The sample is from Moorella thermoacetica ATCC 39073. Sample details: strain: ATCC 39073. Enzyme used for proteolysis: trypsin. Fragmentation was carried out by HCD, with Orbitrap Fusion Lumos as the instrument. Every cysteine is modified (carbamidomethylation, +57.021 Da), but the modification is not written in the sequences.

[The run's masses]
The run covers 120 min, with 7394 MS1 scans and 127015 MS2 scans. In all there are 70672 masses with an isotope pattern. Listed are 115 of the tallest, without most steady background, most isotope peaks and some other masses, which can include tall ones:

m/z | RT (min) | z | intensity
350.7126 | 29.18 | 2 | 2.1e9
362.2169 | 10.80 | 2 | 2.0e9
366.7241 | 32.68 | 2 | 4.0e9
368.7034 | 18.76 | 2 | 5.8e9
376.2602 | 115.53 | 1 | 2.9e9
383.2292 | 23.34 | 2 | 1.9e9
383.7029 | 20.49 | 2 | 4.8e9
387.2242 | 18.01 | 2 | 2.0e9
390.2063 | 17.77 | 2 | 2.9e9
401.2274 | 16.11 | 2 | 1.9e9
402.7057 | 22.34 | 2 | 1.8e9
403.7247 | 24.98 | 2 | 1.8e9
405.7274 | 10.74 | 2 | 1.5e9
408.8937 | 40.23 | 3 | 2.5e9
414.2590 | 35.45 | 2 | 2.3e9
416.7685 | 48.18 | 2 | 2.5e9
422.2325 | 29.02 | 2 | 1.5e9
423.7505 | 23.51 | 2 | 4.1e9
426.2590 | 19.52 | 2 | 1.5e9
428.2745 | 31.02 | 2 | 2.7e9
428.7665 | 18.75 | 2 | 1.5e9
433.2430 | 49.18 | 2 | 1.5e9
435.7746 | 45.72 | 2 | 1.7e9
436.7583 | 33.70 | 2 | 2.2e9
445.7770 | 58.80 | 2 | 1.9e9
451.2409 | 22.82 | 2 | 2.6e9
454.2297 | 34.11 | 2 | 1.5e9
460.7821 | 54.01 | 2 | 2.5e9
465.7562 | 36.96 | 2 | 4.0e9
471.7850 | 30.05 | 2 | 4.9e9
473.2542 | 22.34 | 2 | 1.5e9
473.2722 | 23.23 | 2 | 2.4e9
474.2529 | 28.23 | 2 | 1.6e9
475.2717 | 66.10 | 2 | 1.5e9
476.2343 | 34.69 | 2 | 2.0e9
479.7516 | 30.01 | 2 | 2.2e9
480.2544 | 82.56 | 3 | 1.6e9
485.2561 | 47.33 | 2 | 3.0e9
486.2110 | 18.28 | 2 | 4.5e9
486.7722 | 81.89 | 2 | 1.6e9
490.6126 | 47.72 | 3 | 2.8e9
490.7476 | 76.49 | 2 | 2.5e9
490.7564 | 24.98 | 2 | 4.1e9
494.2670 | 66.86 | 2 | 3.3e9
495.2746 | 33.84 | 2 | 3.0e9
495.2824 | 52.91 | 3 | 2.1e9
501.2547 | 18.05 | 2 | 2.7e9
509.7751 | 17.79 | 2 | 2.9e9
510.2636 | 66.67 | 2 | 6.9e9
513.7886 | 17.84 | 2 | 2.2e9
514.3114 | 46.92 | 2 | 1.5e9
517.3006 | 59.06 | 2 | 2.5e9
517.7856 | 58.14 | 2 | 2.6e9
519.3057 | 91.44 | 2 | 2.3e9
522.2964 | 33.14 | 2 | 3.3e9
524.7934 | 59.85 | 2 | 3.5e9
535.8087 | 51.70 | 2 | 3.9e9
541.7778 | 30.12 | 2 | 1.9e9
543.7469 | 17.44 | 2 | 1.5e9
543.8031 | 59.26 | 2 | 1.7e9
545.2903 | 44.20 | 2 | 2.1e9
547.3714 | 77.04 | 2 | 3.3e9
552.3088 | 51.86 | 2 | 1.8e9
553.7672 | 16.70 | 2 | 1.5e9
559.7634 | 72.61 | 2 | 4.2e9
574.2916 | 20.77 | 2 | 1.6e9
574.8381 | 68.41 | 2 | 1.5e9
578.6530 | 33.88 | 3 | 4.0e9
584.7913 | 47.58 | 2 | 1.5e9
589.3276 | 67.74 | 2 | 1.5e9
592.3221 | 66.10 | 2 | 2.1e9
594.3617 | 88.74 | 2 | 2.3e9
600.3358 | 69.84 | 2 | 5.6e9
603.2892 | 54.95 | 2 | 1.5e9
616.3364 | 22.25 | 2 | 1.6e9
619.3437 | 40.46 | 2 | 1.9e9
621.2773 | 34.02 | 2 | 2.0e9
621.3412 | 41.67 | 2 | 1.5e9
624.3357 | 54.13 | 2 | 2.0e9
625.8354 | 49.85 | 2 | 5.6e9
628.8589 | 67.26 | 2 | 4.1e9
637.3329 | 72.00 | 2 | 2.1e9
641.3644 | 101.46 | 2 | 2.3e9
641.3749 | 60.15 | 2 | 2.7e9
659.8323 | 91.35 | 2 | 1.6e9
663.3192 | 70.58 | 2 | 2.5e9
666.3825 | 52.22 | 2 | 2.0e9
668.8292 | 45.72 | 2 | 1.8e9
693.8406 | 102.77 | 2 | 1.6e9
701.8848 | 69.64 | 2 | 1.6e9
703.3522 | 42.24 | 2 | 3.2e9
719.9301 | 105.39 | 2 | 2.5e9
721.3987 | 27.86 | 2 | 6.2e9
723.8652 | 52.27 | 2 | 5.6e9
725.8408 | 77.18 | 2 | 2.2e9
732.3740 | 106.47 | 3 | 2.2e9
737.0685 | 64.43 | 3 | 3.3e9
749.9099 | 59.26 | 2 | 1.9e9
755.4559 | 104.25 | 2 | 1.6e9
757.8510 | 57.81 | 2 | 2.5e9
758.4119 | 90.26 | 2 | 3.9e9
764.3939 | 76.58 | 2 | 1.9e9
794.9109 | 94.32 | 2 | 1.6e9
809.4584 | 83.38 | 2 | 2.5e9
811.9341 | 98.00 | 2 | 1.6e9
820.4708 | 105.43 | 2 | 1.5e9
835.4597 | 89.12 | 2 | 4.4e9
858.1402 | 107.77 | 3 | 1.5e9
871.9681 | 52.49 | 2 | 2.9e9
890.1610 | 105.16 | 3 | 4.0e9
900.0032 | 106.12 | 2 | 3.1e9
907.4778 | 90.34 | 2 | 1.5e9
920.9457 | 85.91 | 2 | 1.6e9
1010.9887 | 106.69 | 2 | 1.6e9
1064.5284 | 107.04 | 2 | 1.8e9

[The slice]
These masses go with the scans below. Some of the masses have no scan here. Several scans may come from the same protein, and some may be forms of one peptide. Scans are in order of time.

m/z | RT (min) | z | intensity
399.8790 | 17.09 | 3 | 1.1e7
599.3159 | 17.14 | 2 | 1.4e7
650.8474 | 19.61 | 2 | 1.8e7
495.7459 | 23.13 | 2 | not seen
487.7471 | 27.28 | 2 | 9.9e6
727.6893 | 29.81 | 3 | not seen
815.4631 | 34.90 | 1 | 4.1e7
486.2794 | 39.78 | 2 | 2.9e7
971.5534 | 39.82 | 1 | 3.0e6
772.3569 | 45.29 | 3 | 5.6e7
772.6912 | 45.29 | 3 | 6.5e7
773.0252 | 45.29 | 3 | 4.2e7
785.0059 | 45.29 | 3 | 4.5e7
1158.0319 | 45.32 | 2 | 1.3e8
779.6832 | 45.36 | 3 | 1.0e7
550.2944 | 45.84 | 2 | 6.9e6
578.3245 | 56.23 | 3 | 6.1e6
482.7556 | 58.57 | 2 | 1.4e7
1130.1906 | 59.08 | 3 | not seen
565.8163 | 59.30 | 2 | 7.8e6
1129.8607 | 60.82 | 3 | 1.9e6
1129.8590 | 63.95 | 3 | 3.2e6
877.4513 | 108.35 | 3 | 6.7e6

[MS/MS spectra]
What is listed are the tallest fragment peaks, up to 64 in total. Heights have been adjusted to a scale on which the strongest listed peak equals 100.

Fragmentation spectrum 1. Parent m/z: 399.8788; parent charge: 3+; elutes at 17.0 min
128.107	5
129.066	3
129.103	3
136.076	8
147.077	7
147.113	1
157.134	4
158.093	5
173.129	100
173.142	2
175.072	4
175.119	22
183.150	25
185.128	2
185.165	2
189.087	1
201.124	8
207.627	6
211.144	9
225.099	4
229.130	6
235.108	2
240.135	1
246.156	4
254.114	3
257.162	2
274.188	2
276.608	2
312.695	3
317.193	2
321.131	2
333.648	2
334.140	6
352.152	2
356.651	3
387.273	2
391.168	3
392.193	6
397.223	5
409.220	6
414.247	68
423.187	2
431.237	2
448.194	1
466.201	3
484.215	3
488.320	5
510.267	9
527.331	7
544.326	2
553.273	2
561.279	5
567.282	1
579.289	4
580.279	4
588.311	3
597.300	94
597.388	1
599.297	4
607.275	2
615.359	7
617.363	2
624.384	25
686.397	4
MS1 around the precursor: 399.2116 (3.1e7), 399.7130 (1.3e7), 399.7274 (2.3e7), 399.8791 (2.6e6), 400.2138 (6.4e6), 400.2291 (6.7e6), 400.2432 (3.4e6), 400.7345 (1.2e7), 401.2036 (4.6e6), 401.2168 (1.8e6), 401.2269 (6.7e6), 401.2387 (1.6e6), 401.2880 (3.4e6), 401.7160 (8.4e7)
Proposed peptides: {"SHGTTPETLVR": "probable, 90%"}
Source protein: 4-hydroxy-3-methylbut-2-enyl diphosphate reductase (ispH, Q2RIU7)
Fragment annotation: [(175.12, "y1"), (274.19, "y2"), (387.27, "y3"), (488.32, "y4"), (617.36, "y5"), (225.10, "b2"), (484.22, "b5"), (158.09, "y1-NH3"), (257.16, "y2-NH3"), (466.20, "b5-H2O")]

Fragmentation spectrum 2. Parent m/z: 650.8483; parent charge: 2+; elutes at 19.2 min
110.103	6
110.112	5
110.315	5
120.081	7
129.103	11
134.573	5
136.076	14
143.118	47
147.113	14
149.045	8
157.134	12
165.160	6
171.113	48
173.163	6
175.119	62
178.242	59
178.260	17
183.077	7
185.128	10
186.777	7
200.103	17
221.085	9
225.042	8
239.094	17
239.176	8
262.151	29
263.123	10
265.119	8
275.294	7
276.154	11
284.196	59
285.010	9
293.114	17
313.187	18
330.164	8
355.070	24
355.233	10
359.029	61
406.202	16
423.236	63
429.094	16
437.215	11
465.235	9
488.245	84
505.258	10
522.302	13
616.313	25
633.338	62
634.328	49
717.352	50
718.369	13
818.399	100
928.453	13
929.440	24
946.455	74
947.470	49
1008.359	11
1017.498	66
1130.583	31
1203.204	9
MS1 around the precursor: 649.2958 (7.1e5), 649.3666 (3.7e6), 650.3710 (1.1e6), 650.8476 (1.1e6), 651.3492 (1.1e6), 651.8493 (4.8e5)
Proposed peptides: {"AVLAQTTQPESR": "confident, 99%"}
Source protein: 4-hydroxy-3-methylbut-2-enyl diphosphate reductase (ispH, Q2RIU7)
Fragment annotation: [(175.12, "y1"), (262.15, "y2"), (488.25, "y4"), (717.35, "y6"), (818.40, "y7"), (946.46, "y8"), (1017.50, "y9"), (1130.58, "y10"), (171.11, "b2"), (284.20, "b3"), (355.23, "b4"), (928.45, "y8-H2O"), (929.44, "y8-NH3"), (143.12, "a2"), (157.13, "internal LA-CO"), (185.13, "internal LA"), (200.10, "internal AQ"), (313.19, "internal LAQ")]

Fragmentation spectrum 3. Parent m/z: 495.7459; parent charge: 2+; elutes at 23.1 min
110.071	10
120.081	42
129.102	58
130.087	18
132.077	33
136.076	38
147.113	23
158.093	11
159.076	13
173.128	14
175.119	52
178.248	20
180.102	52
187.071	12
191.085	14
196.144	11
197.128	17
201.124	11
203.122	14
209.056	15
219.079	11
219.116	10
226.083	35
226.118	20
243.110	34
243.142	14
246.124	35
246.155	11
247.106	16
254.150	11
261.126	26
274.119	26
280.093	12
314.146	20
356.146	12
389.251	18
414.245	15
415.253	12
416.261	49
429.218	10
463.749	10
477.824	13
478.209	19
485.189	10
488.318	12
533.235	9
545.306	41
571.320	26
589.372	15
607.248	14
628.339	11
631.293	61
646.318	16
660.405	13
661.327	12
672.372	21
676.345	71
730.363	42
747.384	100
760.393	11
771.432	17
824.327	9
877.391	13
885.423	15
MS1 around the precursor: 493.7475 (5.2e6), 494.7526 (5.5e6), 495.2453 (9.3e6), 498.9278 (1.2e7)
Proposed peptides: {"NQAMEGLAR isolated at M+1": "probable, 90%"}
Source protein: Ribosome-binding factor A (rbfA, Q2RJM4)
Fragment annotation: [(175.12, "y1"), (246.16, "y2"), (416.26, "y4"), (545.31, "y5"), (676.35, "y6"), (747.38, "y7"), (243.11, "b2"), (314.15, "b3"), (158.09, "y1-NH3"), (730.36, "y7-NH3"), (429.22, "y8-H2O++"), (226.08, "b2-NH3")]

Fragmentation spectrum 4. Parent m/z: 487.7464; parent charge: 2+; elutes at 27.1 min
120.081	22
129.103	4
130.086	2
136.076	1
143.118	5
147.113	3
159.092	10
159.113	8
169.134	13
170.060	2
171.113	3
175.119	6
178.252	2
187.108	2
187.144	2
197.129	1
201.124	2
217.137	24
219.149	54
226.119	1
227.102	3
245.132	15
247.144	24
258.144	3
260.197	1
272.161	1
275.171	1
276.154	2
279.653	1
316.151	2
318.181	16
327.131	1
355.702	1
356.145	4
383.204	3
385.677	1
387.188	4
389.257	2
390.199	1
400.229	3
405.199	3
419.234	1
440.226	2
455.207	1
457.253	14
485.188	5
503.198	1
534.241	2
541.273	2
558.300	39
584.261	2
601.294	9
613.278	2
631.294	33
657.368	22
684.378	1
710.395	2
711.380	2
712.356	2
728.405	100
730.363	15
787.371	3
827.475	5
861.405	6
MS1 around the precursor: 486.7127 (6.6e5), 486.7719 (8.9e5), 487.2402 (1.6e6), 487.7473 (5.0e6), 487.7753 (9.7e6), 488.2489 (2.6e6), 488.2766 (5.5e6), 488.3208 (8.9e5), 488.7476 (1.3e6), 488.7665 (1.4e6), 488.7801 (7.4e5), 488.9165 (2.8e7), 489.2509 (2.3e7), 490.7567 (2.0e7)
Proposed peptides: {"IMVPEEEK": "confident, 99%"}
Source protein: 4-hydroxy-3-methylbut-2-enyl diphosphate reductase (ispH, Q2RIU7)
Fragment annotation: [(147.11, "y1"), (276.15, "y2"), (405.20, "y3"), (534.24, "y4"), (631.29, "y5"), (316.15, "y5++"), (730.36, "y6"), (861.41, "y7"), (245.13, "b2"), (129.10, "y1-H2O"), (130.09, "y1-NH3"), (258.14, "y2-H2O"), (387.19, "y3-H2O"), (613.28, "y5-H2O"), (712.36, "y6-H2O"), (217.14, "a2"), (356.15, "internal PEE"), (485.19, "internal PEEE")]
Another precursor seems to contribute: FVAVTGPQR/2 at m/z 487.78, with y1 175.12, b2 247.14, b3 318.18, y3 400.23, y4 457.25, y5 558.30, y6 657.37, y7 728.41, y8 827.48

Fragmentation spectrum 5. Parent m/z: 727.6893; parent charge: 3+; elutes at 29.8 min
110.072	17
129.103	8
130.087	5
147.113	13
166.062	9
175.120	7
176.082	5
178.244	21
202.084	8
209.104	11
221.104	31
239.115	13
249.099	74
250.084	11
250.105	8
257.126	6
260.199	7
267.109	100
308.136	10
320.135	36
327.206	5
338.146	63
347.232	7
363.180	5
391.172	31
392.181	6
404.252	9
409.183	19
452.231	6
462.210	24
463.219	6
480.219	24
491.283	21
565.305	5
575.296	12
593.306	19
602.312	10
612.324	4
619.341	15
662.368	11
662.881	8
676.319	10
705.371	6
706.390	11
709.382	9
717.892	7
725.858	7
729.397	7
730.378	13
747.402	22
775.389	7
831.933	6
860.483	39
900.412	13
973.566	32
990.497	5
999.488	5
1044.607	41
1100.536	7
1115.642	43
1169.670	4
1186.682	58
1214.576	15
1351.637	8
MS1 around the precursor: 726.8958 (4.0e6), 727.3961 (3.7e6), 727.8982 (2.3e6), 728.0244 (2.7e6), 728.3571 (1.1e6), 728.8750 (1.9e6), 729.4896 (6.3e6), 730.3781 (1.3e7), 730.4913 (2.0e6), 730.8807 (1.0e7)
Proposed peptides: {"SNTDTLVVHNTVCQATHQR": "probable, 90%"}
Source protein: 4-hydroxy-3-methylbut-2-enyl diphosphate reductase (ispH, Q2RIU7)
Fragment annotation: [(175.12, "y1"), (612.32, "y5"), (900.41, "y7"), (999.49, "y8"), (1100.54, "y9"), (1214.58, "y10"), (1351.64, "y11"), (676.32, "y11++"), (725.86, "y12++"), (775.39, "y13++"), (831.93, "y14++"), (990.50, "y17++"), (202.08, "b2"), (110.07, "immonium H")]

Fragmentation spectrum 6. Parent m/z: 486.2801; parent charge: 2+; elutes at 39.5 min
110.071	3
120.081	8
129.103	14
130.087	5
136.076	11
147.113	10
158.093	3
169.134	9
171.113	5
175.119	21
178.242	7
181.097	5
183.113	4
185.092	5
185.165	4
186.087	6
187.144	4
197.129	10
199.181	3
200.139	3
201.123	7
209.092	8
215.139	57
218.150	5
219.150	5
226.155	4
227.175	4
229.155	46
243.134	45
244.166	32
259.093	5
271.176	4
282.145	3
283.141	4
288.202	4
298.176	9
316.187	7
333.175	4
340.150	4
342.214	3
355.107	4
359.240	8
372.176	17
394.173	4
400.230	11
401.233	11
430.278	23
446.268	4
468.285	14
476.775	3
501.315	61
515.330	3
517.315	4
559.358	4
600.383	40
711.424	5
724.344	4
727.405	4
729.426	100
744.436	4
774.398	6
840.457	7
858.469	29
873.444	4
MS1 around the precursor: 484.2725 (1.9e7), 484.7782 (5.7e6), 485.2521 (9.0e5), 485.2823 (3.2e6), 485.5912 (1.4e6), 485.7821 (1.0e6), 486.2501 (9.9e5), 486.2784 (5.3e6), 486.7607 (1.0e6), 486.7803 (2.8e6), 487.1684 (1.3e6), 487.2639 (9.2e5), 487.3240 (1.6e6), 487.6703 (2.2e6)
Proposed peptides: {"LEEVAAALR": "confident, 99%"}
Source protein: 4-hydroxy-3-methylbut-2-enyl diphosphate reductase (ispH, Q2RIU7)
Fragment annotation: [(175.12, "y1"), (288.20, "y2"), (359.24, "y3"), (430.28, "y4"), (501.32, "y5"), (600.38, "y6"), (729.43, "y7"), (858.47, "y8"), (243.13, "b2"), (372.18, "b3"), (158.09, "y1-NH3"), (271.18, "y2-NH3"), (342.21, "y3-NH3"), (840.46, "y8-H2O"), (215.14, "a2"), (171.11, "internal VA"), (259.09, "internal EE")]

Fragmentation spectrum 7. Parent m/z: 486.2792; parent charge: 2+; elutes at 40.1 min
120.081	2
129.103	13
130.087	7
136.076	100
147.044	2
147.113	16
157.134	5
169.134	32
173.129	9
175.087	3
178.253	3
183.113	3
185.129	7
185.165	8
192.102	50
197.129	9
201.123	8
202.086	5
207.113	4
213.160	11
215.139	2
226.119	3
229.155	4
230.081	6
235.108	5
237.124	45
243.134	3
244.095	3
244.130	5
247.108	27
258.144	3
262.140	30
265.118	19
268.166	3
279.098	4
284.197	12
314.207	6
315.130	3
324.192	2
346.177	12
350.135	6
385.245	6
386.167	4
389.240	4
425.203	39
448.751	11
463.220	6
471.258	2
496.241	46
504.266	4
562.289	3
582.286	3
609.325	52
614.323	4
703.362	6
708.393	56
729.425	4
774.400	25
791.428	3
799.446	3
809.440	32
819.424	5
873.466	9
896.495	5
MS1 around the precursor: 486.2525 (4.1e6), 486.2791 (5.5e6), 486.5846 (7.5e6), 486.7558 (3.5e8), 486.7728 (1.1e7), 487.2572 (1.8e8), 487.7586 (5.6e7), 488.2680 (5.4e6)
Proposed peptides: {"LEEVAAALR": "possible, 60%", "another sequence or form": "possible, 40%"}
Source protein: 4-hydroxy-3-methylbut-2-enyl diphosphate reductase (ispH, Q2RIU7), if the peptide is right
Fragment annotation: [(729.43, "y7"), (243.13, "b2"), (215.14, "a2")]
Another precursor seems to contribute: YTVLAYDK/2 at m/z 486.76, with y1 147.11, y2 262.14, b2 265.12, y3 425.20, y4 496.24, y5 609.33, y6 708.39, y7 809.44

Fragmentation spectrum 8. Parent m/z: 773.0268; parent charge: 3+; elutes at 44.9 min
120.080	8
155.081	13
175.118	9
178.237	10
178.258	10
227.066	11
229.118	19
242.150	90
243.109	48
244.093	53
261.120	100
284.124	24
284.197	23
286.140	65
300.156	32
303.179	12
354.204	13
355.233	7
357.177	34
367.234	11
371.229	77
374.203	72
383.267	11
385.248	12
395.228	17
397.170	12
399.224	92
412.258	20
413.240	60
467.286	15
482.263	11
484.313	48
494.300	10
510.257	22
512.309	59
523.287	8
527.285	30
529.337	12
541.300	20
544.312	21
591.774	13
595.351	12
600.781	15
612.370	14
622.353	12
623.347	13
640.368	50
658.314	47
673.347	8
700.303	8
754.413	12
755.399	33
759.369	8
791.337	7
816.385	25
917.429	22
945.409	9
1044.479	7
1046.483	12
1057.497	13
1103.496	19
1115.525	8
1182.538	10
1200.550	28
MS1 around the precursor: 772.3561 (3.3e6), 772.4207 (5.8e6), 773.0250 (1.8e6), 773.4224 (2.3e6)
Proposed peptides: {"SGAFGGQEGPGVAPGETGTPEEQR isolated at M+2": "confident, 99%"}
Source protein: 4-hydroxy-3-methylbut-2-enyl diphosphate reductase (ispH, Q2RIU7)
Fragment annotation: [(175.12, "y1"), (303.18, "y2"), (658.31, "y5"), (759.37, "y6"), (816.39, "y7"), (917.43, "y8"), (1046.48, "y9"), (1103.50, "y10"), (1200.55, "y11"), (600.78, "y11++"), (791.34, "b9"), (945.41, "b11"), (1044.48, "b12"), (1115.53, "b13"), (1182.54, "y11-H2O"), (591.77, "y11-H2O++"), (120.08, "immonium F")]

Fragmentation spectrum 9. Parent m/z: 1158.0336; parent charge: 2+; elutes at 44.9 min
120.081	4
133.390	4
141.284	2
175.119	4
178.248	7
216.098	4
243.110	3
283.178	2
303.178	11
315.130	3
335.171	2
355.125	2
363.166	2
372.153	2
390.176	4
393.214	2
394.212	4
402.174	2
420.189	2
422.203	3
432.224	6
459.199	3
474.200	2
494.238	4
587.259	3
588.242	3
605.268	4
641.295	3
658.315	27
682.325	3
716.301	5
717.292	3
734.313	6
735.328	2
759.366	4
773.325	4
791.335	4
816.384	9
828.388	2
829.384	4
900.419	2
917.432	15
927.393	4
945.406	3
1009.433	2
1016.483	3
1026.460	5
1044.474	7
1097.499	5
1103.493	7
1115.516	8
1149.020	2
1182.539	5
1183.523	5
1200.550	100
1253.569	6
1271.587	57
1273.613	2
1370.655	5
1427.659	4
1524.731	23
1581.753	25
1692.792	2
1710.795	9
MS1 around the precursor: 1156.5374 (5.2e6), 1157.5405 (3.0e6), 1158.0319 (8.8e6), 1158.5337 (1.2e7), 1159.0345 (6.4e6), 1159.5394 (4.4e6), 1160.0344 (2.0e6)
Proposed peptides: {"SGAFGGQEGPGVAPGETGTPEEQR": "confident, 99%"}
Source protein: 4-hydroxy-3-methylbut-2-enyl diphosphate reductase (ispH, Q2RIU7)
Fragment annotation: [(175.12, "y1"), (303.18, "y2"), (432.22, "y3"), (658.32, "y5"), (759.37, "y6"), (816.38, "y7"), (917.43, "y8"), (1103.49, "y10"), (1200.55, "y11"), (1271.59, "y12"), (1370.66, "y13"), (1524.73, "y15"), (1581.75, "y16"), (1710.80, "y17"), (216.10, "b3"), (363.17, "b4"), (420.19, "b5"), (605.27, "b7"), (734.31, "b8"), (791.34, "b9"), (945.41, "b11"), (1044.47, "b12"), (1115.52, "b13"), (641.30, "y5-NH3"), (1182.54, "y11-H2O"), (1183.52, "y11-NH3"), (1253.57, "y12-H2O"), (1692.79, "y17-H2O"), (402.17, "b5-H2O"), (459.20, "b6-H2O"), (587.26, "b7-H2O"), (588.24, "b7-NH3"), (716.30, "b8-H2O"), (773.33, "b9-H2O"), (927.39, "b11-H2O"), (1026.46, "b12-H2O"), (1097.50, "b13-H2O"), (335.17, "a4"), (1016.48, "a12"), (1149.02, "prec-H2O++"), (243.11, "internal GGQ"), (315.13, "internal GQE"), (372.15, "internal GGQE"), (390.18, "internal FGGQ"), (120.08, "immonium F")]

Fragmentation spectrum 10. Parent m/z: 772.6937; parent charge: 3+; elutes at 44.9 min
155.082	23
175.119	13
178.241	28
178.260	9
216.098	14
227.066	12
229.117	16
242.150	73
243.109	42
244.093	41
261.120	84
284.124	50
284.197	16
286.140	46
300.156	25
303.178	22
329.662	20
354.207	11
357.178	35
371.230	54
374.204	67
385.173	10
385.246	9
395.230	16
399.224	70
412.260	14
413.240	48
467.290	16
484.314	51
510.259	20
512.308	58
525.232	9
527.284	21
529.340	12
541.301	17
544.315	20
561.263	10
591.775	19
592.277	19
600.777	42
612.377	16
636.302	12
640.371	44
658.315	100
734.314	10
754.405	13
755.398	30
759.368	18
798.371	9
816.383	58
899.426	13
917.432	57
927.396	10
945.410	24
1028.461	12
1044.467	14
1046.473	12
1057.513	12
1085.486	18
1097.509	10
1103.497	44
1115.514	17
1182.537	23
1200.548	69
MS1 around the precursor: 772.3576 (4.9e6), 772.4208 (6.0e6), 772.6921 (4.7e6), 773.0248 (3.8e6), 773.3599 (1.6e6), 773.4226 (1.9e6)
Proposed peptides: {"SGAFGGQEGPGVAPGETGTPEEQR isolated at M+1": "confident, 99%"}
Source protein: 4-hydroxy-3-methylbut-2-enyl diphosphate reductase (ispH, Q2RIU7)
Fragment annotation: [(175.12, "y1"), (303.18, "y2"), (561.26, "y4"), (658.32, "y5"), (329.66, "y5++"), (759.37, "y6"), (816.38, "y7"), (917.43, "y8"), (1046.47, "y9"), (1103.50, "y10"), (1200.55, "y11"), (600.78, "y11++"), (636.30, "y12++"), (216.10, "b3"), (734.31, "b8"), (945.41, "b11"), (1044.47, "b12"), (1115.51, "b13"), (798.37, "y7-H2O"), (899.43, "y8-H2O"), (1028.46, "y9-H2O"), (1085.49, "y10-H2O"), (1182.54, "y11-H2O"), (591.78, "y11-H2O++"), (927.40, "b11-H2O"), (1097.51, "b13-H2O"), (243.11, "internal GGQ"), (284.12, "internal EGP"), (357.18, "internal TGTP"), (385.17, "internal PGET"), (592.28, "y11-H2O++ M+1")]

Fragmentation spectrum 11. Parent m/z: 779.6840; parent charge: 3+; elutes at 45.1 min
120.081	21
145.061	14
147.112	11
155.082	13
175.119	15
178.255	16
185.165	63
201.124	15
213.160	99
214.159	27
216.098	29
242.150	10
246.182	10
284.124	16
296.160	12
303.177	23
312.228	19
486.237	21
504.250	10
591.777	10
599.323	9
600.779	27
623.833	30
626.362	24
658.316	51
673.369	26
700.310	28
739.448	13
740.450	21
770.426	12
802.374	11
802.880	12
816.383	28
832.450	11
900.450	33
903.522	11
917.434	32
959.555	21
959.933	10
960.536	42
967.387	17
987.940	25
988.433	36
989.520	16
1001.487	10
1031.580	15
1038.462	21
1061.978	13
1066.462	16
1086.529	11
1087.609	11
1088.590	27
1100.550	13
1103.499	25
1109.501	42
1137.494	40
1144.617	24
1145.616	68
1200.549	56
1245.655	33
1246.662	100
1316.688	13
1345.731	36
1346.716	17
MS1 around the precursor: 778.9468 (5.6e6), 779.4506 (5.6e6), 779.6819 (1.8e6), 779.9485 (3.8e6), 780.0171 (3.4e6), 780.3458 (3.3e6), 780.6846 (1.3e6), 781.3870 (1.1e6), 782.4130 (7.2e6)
Compared with scan 9, this peptide measures about 21.98 Da heavier. Shared peaks include scan 9's b3, y1, y2, y5, y7, y8, y10 and y11. Moved by the same mass: scan 9's b11 to 967.39, b12 to 1066.46, b13 to 1137.49.
Proposed peptides: {"SGAFGGQEGPGVAPGETGTPEEQR and a sodium ion in place of a proton (+21.982 Da), position not fixed by the fragments": "probable, 90%"}
Source protein: 4-hydroxy-3-methylbut-2-enyl diphosphate reductase (ispH, Q2RIU7)
Fragment annotation: [(175.12, "y1"), (303.18, "y2"), (658.32, "y5"), (816.38, "y7"), (917.43, "y8"), (1103.50, "y10"), (1200.55, "y11"), (600.78, "y11++"), (987.94, "y20++"), (145.06, "b2"), (216.10, "b3"), (967.39, "b11"), (1066.46, "b12"), (1137.49, "b13"), (591.78, "y11-H2O++"), (1038.46, "a12"), (1109.50, "a13"), (284.12, "internal PGE"), (120.08, "immonium F"), (988.43, "y20++ M+1")]

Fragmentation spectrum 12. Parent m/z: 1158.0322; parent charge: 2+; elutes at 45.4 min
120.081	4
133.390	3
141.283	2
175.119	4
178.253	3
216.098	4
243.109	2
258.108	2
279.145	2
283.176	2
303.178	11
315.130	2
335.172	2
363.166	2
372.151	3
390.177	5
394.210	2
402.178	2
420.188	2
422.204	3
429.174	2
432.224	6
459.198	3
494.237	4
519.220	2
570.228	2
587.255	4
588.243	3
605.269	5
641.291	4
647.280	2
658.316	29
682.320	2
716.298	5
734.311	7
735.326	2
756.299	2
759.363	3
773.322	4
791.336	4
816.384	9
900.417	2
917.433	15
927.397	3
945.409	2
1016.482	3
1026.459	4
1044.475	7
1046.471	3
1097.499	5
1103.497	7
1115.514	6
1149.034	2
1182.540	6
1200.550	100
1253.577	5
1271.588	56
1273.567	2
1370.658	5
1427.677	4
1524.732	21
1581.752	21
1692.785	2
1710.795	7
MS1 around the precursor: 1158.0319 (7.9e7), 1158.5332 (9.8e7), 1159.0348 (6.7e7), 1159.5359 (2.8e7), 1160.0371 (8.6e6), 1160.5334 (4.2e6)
The same precursor as scan 9 and at about the same time. The peaks in common include scan 9's y8, y10, y11, y12, y13, y15, y16 and y17.
Proposed peptides: {"SGAFGGQEGPGVAPGETGTPEEQR": "confident, 99%"}
Source protein: 4-hydroxy-3-methylbut-2-enyl diphosphate reductase (ispH, Q2RIU7)
Fragment annotation: [(175.12, "y1"), (303.18, "y2"), (432.22, "y3"), (658.32, "y5"), (759.36, "y6"), (816.38, "y7"), (917.43, "y8"), (1046.47, "y9"), (1103.50, "y10"), (1200.55, "y11"), (1271.59, "y12"), (1370.66, "y13"), (1427.68, "y14"), (1524.73, "y15"), (1581.75, "y16"), (1710.80, "y17"), (216.10, "b3"), (363.17, "b4"), (420.19, "b5"), (605.27, "b7"), (734.31, "b8"), (791.34, "b9"), (945.41, "b11"), (1044.48, "b12"), (1115.51, "b13"), (641.29, "y5-NH3"), (1182.54, "y11-H2O"), (1253.58, "y12-H2O"), (1692.79, "y17-H2O"), (402.18, "b5-H2O"), (459.20, "b6-H2O"), (587.26, "b7-H2O"), (588.24, "b7-NH3"), (716.30, "b8-H2O"), (773.32, "b9-H2O"), (927.40, "b11-H2O"), (1026.46, "b12-H2O"), (1097.50, "b13-H2O"), (335.17, "a4"), (1016.48, "a12"), (1149.03, "prec-H2O++"), (243.11, "internal GGQ"), (258.11, "internal QE"), (315.13, "internal GQE"), (372.15, "internal GGQE"), (390.18, "internal FGGQ"), (120.08, "immonium F")]

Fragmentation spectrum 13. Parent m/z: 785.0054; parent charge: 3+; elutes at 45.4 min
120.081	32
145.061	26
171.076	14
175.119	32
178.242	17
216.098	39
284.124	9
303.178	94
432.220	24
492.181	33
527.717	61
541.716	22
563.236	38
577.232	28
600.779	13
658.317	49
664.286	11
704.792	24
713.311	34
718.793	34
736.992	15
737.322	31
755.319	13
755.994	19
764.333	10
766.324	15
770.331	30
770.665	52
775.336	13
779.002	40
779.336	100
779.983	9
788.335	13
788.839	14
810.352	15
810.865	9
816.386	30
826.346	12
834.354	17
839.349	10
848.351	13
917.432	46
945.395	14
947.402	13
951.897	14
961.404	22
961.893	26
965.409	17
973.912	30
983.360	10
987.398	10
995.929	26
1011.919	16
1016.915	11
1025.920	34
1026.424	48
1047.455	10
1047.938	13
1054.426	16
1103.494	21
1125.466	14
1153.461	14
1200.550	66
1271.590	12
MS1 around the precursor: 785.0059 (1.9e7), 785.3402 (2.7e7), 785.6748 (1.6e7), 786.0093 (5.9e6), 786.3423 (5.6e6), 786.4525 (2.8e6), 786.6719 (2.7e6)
Proposed peptides: not identified

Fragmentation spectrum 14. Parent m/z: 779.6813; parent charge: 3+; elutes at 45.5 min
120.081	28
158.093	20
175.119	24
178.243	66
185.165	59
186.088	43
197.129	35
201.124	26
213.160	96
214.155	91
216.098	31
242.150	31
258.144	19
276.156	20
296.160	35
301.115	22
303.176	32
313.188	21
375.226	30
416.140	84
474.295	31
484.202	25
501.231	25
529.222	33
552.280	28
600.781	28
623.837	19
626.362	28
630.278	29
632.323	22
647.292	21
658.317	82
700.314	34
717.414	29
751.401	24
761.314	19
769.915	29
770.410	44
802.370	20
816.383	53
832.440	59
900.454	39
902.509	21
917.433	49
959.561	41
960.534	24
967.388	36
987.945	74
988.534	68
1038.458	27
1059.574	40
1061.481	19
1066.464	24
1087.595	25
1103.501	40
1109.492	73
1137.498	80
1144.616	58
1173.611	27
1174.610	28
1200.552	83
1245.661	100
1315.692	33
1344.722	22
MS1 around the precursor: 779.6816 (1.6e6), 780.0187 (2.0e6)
Proposed peptides: {"SGAFGGQEGPGVAPGETGTPEEQR and a sodium ion in place of a proton (+21.982 Da), position not fixed by the fragments": "possible, 40%", "another sequence or form": "possible, 60%"}
Source protein: 4-hydroxy-3-methylbut-2-enyl diphosphate reductase (ispH, Q2RIU7), if the peptide is right
Fragment annotation: [(175.12, "y1"), (303.18, "y2"), (658.32, "y5"), (816.38, "y7"), (917.43, "y8"), (1103.50, "y10"), (1200.55, "y11"), (600.78, "y11++"), (987.95, "y20++"), (1061.48, "y21++"), (216.10, "b3"), (967.39, "b11"), (1066.46, "b12"), (1137.50, "b13"), (158.09, "y1-NH3"), (1038.46, "a12"), (484.20, "internal PEEQ"), (120.08, "immonium F")]

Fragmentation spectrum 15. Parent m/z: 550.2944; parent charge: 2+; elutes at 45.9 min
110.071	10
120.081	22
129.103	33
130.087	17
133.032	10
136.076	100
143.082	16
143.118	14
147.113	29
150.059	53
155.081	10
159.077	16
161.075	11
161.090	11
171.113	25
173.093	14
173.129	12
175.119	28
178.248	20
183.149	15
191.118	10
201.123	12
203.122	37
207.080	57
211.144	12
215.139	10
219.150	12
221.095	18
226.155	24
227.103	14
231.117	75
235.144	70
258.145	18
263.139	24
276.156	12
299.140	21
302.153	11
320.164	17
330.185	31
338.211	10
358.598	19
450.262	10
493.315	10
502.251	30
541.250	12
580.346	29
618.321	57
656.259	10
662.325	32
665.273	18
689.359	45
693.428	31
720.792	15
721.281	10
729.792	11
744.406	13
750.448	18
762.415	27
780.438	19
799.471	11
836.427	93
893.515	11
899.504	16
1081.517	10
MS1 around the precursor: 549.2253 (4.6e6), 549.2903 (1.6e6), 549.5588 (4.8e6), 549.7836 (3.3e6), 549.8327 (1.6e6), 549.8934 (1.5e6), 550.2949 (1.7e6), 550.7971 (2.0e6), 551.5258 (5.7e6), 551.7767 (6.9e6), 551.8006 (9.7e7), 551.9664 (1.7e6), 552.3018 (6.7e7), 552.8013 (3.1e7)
Proposed peptides: {"EAPKPVASLGM": "likely, 75%", "another sequence or form": "unlikely, 25%"}
Source protein: 4-hydroxy-3-methylbut-2-enyl diphosphate reductase (ispH, Q2RIU7), if the peptide is right
Fragment annotation: [(150.06, "y1"), (207.08, "y2"), (320.16, "y3"), (899.50, "y9"), (893.52, "b9"), (302.15, "y3-H2O"), (762.42, "b8-H2O"), (173.09, "a2")]

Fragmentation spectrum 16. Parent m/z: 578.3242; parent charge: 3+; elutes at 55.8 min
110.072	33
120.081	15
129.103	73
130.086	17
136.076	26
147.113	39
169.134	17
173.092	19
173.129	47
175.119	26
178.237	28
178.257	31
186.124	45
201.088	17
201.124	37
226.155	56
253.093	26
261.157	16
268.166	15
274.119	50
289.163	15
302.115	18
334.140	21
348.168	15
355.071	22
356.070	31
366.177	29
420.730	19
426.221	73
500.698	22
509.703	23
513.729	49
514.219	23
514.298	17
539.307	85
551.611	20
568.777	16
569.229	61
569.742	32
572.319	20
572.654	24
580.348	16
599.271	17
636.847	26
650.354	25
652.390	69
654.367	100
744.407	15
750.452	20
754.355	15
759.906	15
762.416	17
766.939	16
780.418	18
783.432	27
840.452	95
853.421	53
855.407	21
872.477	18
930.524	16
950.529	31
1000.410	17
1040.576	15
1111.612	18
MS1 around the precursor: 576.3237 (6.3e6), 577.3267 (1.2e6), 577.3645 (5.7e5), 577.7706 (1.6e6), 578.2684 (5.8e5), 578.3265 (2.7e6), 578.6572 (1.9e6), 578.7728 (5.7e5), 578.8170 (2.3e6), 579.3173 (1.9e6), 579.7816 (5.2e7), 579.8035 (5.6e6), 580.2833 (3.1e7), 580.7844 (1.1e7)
Proposed peptides: {"EAPKPVASLGMLIHNR": "confident, 99%"}
Source protein: 4-hydroxy-3-methylbut-2-enyl diphosphate reductase (ispH, Q2RIU7)
Fragment annotation: [(175.12, "y1"), (289.16, "y2"), (426.22, "y3"), (539.31, "y4"), (652.39, "y5"), (783.43, "y6"), (840.45, "y7"), (420.73, "y7++"), (1040.58, "y9"), (1111.61, "y10"), (766.94, "y14++"), (201.09, "b2"), (780.42, "b8"), (950.53, "b10"), (654.37, "b13++"), (762.42, "b8-H2O"), (173.09, "a2"), (572.32, "prec-H2O+++"), (572.65, "prec-NH3+++"), (268.17, "internal PVA"), (580.35, "internal PKPVAS"), (110.07, "immonium H")]

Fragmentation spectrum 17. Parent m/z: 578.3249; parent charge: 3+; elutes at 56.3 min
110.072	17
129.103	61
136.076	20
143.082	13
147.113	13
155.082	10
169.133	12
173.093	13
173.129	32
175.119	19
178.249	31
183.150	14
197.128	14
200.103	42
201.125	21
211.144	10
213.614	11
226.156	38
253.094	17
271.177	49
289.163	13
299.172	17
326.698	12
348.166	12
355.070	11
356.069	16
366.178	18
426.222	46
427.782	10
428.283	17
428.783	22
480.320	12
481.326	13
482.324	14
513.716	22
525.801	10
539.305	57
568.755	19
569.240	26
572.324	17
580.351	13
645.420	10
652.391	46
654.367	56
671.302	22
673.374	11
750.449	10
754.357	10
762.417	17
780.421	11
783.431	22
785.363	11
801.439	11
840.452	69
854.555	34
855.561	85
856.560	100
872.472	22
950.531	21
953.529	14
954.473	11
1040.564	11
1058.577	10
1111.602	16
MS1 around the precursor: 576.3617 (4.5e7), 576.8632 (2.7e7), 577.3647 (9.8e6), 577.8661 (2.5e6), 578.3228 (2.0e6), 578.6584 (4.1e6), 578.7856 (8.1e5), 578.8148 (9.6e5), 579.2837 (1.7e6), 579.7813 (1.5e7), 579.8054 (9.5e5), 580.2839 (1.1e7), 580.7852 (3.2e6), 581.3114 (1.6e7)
The same precursor as scan 16. Shared peaks include scan 16's y2, y3, y4, y5, y6, y7, y9 and y10.
Proposed peptides: {"EAPKPVASLGMLIHNR": "confident, 99%"}
Source protein: 4-hydroxy-3-methylbut-2-enyl diphosphate reductase (ispH, Q2RIU7)
Fragment annotation: [(175.12, "y1"), (289.16, "y2"), (426.22, "y3"), (213.61, "y3++"), (539.31, "y4"), (652.39, "y5"), (326.70, "y5++"), (783.43, "y6"), (840.45, "y7"), (953.53, "y8"), (1040.56, "y9"), (1111.60, "y10"), (780.42, "b8"), (950.53, "b10"), (654.37, "b13++"), (762.42, "b8-H2O"), (173.09, "a2"), (572.32, "prec-H2O+++"), (110.07, "immonium H")]

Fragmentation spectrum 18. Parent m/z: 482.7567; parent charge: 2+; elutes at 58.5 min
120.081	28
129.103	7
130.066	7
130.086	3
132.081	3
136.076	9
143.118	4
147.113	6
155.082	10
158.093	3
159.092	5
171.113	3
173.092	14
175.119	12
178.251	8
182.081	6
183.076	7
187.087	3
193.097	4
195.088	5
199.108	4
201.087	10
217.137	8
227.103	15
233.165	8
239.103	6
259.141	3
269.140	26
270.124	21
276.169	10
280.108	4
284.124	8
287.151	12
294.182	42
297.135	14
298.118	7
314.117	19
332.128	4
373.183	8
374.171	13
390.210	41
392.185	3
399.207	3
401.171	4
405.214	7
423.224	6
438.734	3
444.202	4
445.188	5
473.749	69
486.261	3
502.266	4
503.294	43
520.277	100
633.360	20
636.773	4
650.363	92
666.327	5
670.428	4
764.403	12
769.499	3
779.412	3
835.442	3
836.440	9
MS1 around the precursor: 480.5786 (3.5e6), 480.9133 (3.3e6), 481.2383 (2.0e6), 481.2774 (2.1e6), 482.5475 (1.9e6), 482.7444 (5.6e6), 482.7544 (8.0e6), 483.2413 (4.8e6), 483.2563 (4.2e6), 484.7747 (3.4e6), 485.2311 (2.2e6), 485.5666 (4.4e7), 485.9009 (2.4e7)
Proposed peptides: {"QWFINTR": "probable, 90%"}
Source protein: 4-hydroxy-3-methylbut-2-enyl diphosphate reductase (ispH, Q2RIU7)
Fragment annotation: [(175.12, "y1"), (276.17, "y2"), (390.21, "y3"), (503.29, "y4"), (650.36, "y5"), (836.44, "y6"), (158.09, "y1-NH3"), (259.14, "y2-NH3"), (373.18, "y3-NH3"), (297.14, "b2-H2O"), (298.12, "b2-NH3"), (444.20, "b3-H2O"), (445.19, "b3-NH3"), (287.15, "a2"), (473.75, "prec-H2O++"), (120.08, "immonium F"), (159.09, "immonium W")]
Another precursor seems to contribute: EAMLPEFK/2 at m/z 482.74, with y1 147.11, b2 201.09, y2 294.18, b3 332.13, y3 423.22, y4 520.28, y5 633.36, y6 764.40, y7 835.44

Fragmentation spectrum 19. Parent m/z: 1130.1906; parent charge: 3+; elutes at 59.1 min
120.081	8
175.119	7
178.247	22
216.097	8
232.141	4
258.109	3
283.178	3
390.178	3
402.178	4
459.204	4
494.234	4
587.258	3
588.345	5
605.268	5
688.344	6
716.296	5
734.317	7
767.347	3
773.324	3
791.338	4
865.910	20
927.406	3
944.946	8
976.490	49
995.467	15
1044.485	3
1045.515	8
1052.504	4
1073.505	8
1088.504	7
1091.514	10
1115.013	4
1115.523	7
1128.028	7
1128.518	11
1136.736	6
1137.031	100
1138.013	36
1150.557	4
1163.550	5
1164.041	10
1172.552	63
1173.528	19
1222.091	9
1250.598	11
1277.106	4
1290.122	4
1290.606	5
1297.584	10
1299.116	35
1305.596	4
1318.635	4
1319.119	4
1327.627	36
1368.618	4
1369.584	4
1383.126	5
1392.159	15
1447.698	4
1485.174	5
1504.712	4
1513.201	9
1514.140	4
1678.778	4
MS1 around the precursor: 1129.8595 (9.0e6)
Proposed peptides: {"SGAFGGQEGPGVAPGETGTPEEQRN(+0.98)EMQQITAR isolated at M+1": "likely, 75%", "SGAFGGQEGPGVAPGETGTPEEQRNEMQ(+0.98)QITAR isolated at M+1": "unlikely, 10%"}
Source protein: 4-hydroxy-3-methylbut-2-enyl diphosphate reductase (ispH, Q2RIU7)
Fragment annotation (first sequence): [(175.12, "y1"), (588.35, "y5"), (976.49, "y8"), (1091.51, "y9"), (688.34, "y11++"), (1504.71, "y12"), (865.91, "y14++"), (944.95, "y16++"), (995.47, "y17++"), (1088.50, "y19++"), (1137.03, "y20++"), (1172.55, "y21++"), (1222.09, "y22++"), (1250.60, "y23++"), (1299.12, "y24++"), (1327.63, "y25++"), (1392.16, "y26++"), (1513.20, "y29++"), (216.10, "b3"), (605.27, "b7"), (734.32, "b8"), (791.34, "b9"), (1044.49, "b12"), (1115.52, "b13"), (1073.51, "y9-H2O"), (1128.03, "y20-H2O++"), (1128.52, "y20-NH3++"), (1163.55, "y21-H2O++"), (1164.04, "y21-NH3++"), (1290.12, "y24-H2O++"), (1290.61, "y24-NH3++"), (1318.64, "y25-H2O++"), (1319.12, "y25-NH3++"), (1383.13, "y26-H2O++"), (402.18, "b5-H2O"), (459.20, "b6-H2O"), (587.26, "b7-H2O"), (716.30, "b8-H2O"), (773.32, "b9-H2O"), (927.41, "b11-H2O"), (258.11, "internal QE"), (390.18, "internal FGGQ"), (120.08, "immonium F")]

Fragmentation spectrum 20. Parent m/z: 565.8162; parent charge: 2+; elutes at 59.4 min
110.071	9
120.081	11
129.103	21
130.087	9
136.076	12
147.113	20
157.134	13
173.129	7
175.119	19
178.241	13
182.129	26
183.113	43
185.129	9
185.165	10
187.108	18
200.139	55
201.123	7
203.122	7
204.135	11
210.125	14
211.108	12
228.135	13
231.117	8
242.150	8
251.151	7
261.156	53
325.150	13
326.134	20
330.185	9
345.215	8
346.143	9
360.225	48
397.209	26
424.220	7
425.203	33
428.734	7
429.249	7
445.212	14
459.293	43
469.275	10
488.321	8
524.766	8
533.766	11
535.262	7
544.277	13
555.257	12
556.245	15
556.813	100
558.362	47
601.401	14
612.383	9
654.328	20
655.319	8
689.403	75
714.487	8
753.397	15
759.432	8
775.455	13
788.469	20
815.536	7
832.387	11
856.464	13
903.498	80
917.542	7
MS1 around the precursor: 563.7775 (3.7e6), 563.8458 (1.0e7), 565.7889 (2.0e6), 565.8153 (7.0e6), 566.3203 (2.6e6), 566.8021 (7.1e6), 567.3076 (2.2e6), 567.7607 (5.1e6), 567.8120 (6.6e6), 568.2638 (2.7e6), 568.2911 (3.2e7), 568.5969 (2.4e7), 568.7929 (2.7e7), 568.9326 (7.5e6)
Proposed peptides: {"QVDVMVVVGGK": "confident, 99%"}
Source protein: 4-hydroxy-3-methylbut-2-enyl diphosphate reductase (ispH, Q2RIU7)
Fragment annotation: [(147.11, "y1"), (204.14, "y2"), (261.16, "y3"), (360.23, "y4"), (459.29, "y5"), (558.36, "y6"), (689.40, "y7"), (788.47, "y8"), (903.50, "y9"), (228.14, "b2"), (129.10, "y1-H2O"), (130.09, "y1-NH3"), (187.11, "y2-NH3"), (210.13, "b2-H2O"), (211.11, "b2-NH3"), (325.15, "b3-H2O"), (326.13, "b3-NH3"), (424.22, "b4-H2O"), (425.20, "b4-NH3"), (555.26, "b5-H2O"), (556.25, "b5-NH3"), (654.33, "b6-H2O"), (655.32, "b6-NH3"), (753.40, "b7-H2O"), (200.14, "a2"), (556.81, "prec-H2O++"), (203.12, "internal VM-CO"), (231.12, "internal VM"), (330.19, "internal VMV"), (346.14, "internal DVM"), (445.21, "internal VDVM")]

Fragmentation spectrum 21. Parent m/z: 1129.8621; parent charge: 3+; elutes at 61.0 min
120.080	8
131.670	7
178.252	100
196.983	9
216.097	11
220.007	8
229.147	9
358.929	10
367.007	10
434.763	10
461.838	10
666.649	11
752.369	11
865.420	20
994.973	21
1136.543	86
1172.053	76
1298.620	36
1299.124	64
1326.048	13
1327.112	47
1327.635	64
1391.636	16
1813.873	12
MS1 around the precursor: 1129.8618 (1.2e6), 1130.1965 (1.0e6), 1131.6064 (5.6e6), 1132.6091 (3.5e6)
Proposed peptides: {"SGAFGGQEGPGVAPGETGTPEEQRNEMQQITAR isolated at M+1": "probable, 90%"}
Source protein: 4-hydroxy-3-methylbut-2-enyl diphosphate reductase (ispH, Q2RIU7)
Fragment annotation: [(752.37, "y12++"), (865.42, "y14++"), (994.97, "y17++"), (1136.54, "y20++"), (1172.05, "y21++"), (1298.62, "y24++"), (1327.11, "y25++"), (1391.64, "y26++"), (216.10, "b3"), (1813.87, "y15-NH3"), (120.08, "immonium F"), (1299.12, "y24++ M+1")]

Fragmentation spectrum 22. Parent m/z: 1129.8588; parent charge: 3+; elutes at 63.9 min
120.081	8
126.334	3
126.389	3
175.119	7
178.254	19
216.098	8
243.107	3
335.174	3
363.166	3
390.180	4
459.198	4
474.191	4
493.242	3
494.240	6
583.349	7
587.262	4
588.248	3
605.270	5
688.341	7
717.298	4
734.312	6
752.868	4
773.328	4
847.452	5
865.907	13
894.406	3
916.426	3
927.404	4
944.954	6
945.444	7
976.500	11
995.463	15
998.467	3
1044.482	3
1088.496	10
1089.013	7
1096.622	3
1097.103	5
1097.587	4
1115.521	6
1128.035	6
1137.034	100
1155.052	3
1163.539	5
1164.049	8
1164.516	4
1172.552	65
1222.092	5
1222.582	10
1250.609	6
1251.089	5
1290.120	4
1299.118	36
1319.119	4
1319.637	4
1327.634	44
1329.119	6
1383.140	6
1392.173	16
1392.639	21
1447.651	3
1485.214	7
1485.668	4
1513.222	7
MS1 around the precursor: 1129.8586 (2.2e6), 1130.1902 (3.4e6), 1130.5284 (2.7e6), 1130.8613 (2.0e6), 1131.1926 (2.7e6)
Relative to scan 9, the neutral mass is about 1072.50 Da heavier. Recurring here: scan 9's b3, b4, b7, b8, b12, b13 and y1.
Proposed peptides: {"SGAFGGQEGPGVAPGETGTPEEQRN(+0.98)EMQQITAR": "probable, 85%", "SGAFGGQEGPGVAPGETGTPEEQ(+0.98)RNEMQQITAR": "unlikely, 10%"}
Positional isomers that this scan does not fully resolve.
Source protein: 4-hydroxy-3-methylbut-2-enyl diphosphate reductase (ispH, Q2RIU7)
Fragment annotation (first sequence): [(175.12, "y1"), (847.45, "y7"), (976.50, "y8"), (688.34, "y11++"), (752.87, "y12++"), (865.91, "y14++"), (916.43, "y15++"), (944.95, "y16++"), (995.46, "y17++"), (1088.50, "y19++"), (1137.03, "y20++"), (1172.55, "y21++"), (1222.09, "y22++"), (1250.61, "y23++"), (1299.12, "y24++"), (1327.63, "y25++"), (1392.17, "y26++"), (1513.22, "y29++"), (216.10, "b3"), (363.17, "b4"), (605.27, "b7"), (734.31, "b8"), (1044.48, "b12"), (1115.52, "b13"), (1128.04, "y20-H2O++"), (1163.54, "y21-H2O++"), (1164.05, "y21-NH3++"), (1290.12, "y24-H2O++"), (1319.12, "y25-NH3++"), (1383.14, "y26-H2O++"), (1447.65, "y27-NH3++"), (459.20, "b6-H2O"), (587.26, "b7-H2O"), (588.25, "b7-NH3"), (717.30, "b8-NH3"), (773.33, "b9-H2O"), (927.40, "b11-H2O"), (335.17, "a4"), (390.18, "internal FGGQ"), (120.08, "immonium F")]

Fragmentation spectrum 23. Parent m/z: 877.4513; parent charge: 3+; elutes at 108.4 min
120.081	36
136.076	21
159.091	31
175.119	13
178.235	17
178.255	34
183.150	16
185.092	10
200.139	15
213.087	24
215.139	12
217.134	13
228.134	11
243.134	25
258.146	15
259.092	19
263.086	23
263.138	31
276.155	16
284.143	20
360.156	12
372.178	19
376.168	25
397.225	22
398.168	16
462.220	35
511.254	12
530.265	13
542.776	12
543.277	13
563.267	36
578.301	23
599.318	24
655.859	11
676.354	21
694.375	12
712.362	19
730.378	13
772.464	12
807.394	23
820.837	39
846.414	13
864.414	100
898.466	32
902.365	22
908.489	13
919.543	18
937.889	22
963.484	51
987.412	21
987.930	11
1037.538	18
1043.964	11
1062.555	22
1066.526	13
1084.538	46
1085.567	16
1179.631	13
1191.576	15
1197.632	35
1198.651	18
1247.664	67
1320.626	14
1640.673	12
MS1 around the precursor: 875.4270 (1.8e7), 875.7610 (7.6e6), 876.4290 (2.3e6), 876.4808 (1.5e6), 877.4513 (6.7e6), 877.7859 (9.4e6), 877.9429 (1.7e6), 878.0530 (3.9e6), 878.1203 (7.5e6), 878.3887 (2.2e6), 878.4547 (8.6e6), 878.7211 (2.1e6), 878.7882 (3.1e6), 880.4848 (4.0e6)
Proposed peptides: {"VGVTGGASTPAWIIEEVVGMLTGEEK": "confident, 99%"}
Source protein: 4-hydroxy-3-methylbut-2-enyl diphosphate reductase (ispH, Q2RIU7)
Fragment annotation: [(276.16, "y2"), (462.22, "y4"), (563.27, "y5"), (676.35, "y6"), (807.39, "y7"), (864.41, "y8"), (963.48, "y9"), (1062.56, "y10"), (1191.58, "y11"), (1320.63, "y12"), (730.38, "b9"), (898.47, "b11"), (1084.54, "b12"), (1197.63, "b13"), (258.15, "y2-H2O"), (846.41, "y8-H2O"), (712.36, "b9-H2O"), (1066.53, "b12-H2O"), (1179.63, "b13-H2O"), (372.18, "internal IEE"), (159.09, "immonium W")]

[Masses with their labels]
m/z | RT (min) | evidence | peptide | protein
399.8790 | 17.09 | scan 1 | SHGTTPETLVR | ispH
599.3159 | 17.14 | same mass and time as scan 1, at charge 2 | SHGTTPETLVR | ispH
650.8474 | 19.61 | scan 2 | AVLAQTTQPESR | ispH
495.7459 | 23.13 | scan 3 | NQAMEGLAR isolated at M+1 | rbfA
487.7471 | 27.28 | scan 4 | IMVPEEEK | ispH
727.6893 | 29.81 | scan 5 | SNTDTLVVHNTVCQATHQR | ispH
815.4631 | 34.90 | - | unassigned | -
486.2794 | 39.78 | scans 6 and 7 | LEEVAAALR | ispH
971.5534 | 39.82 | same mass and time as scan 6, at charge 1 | LEEVAAALR | ispH
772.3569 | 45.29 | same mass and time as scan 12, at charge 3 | SGAFGGQEGPGVAPGETGTPEEQR | ispH
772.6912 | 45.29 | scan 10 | SGAFGGQEGPGVAPGETGTPEEQR isolated at M+1 | ispH
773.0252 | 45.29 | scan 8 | SGAFGGQEGPGVAPGETGTPEEQR isolated at M+2 | ispH
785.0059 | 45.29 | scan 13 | unassigned | -
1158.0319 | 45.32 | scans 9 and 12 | SGAFGGQEGPGVAPGETGTPEEQR | ispH
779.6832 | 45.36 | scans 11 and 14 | SGAFGGQEGPGVAPGETGTPEEQR plus a sodium ion in place of a proton (+21.982 Da), site not determined | ispH
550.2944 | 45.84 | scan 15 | EAPKPVASLGM (uncertain) | ispH, if the peptide is right
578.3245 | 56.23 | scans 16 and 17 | EAPKPVASLGMLIHNR | ispH
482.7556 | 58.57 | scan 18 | QWFINTR | ispH
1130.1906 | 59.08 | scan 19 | SGAFGGQEGPGVAPGETGTPEEQRN(+0.98)EMQQITAR isolated at M+1 (uncertain) | ispH
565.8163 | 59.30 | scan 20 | QVDVMVVVGGK | ispH
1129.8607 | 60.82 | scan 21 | SGAFGGQEGPGVAPGETGTPEEQRNEMQQITAR isolated at M+1 | ispH
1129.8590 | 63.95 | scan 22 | SGAFGGQEGPGVAPGETGTPEEQRN(+0.98)EMQQITAR (site uncertain) | ispH
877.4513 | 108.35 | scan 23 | VGVTGGASTPAWIIEEVVGMLTGEEK | ispH

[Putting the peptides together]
- Scans 1, 2, 4, 5, 6, 8, 9, 10, 11, 12, 16, 17, 18, 19, 20, 21, 22 and 23: 11 peptides of 4-hydroxy-3-methylbut-2-enyl diphosphate reductase (ispH, Q2RIU7). These scans cover residues 24-39, 68-78, 152-191, 201-211, 242-248, 250-283 and 326-358 of its 736 residues. Scans 7, 14 and 15 may belong here too.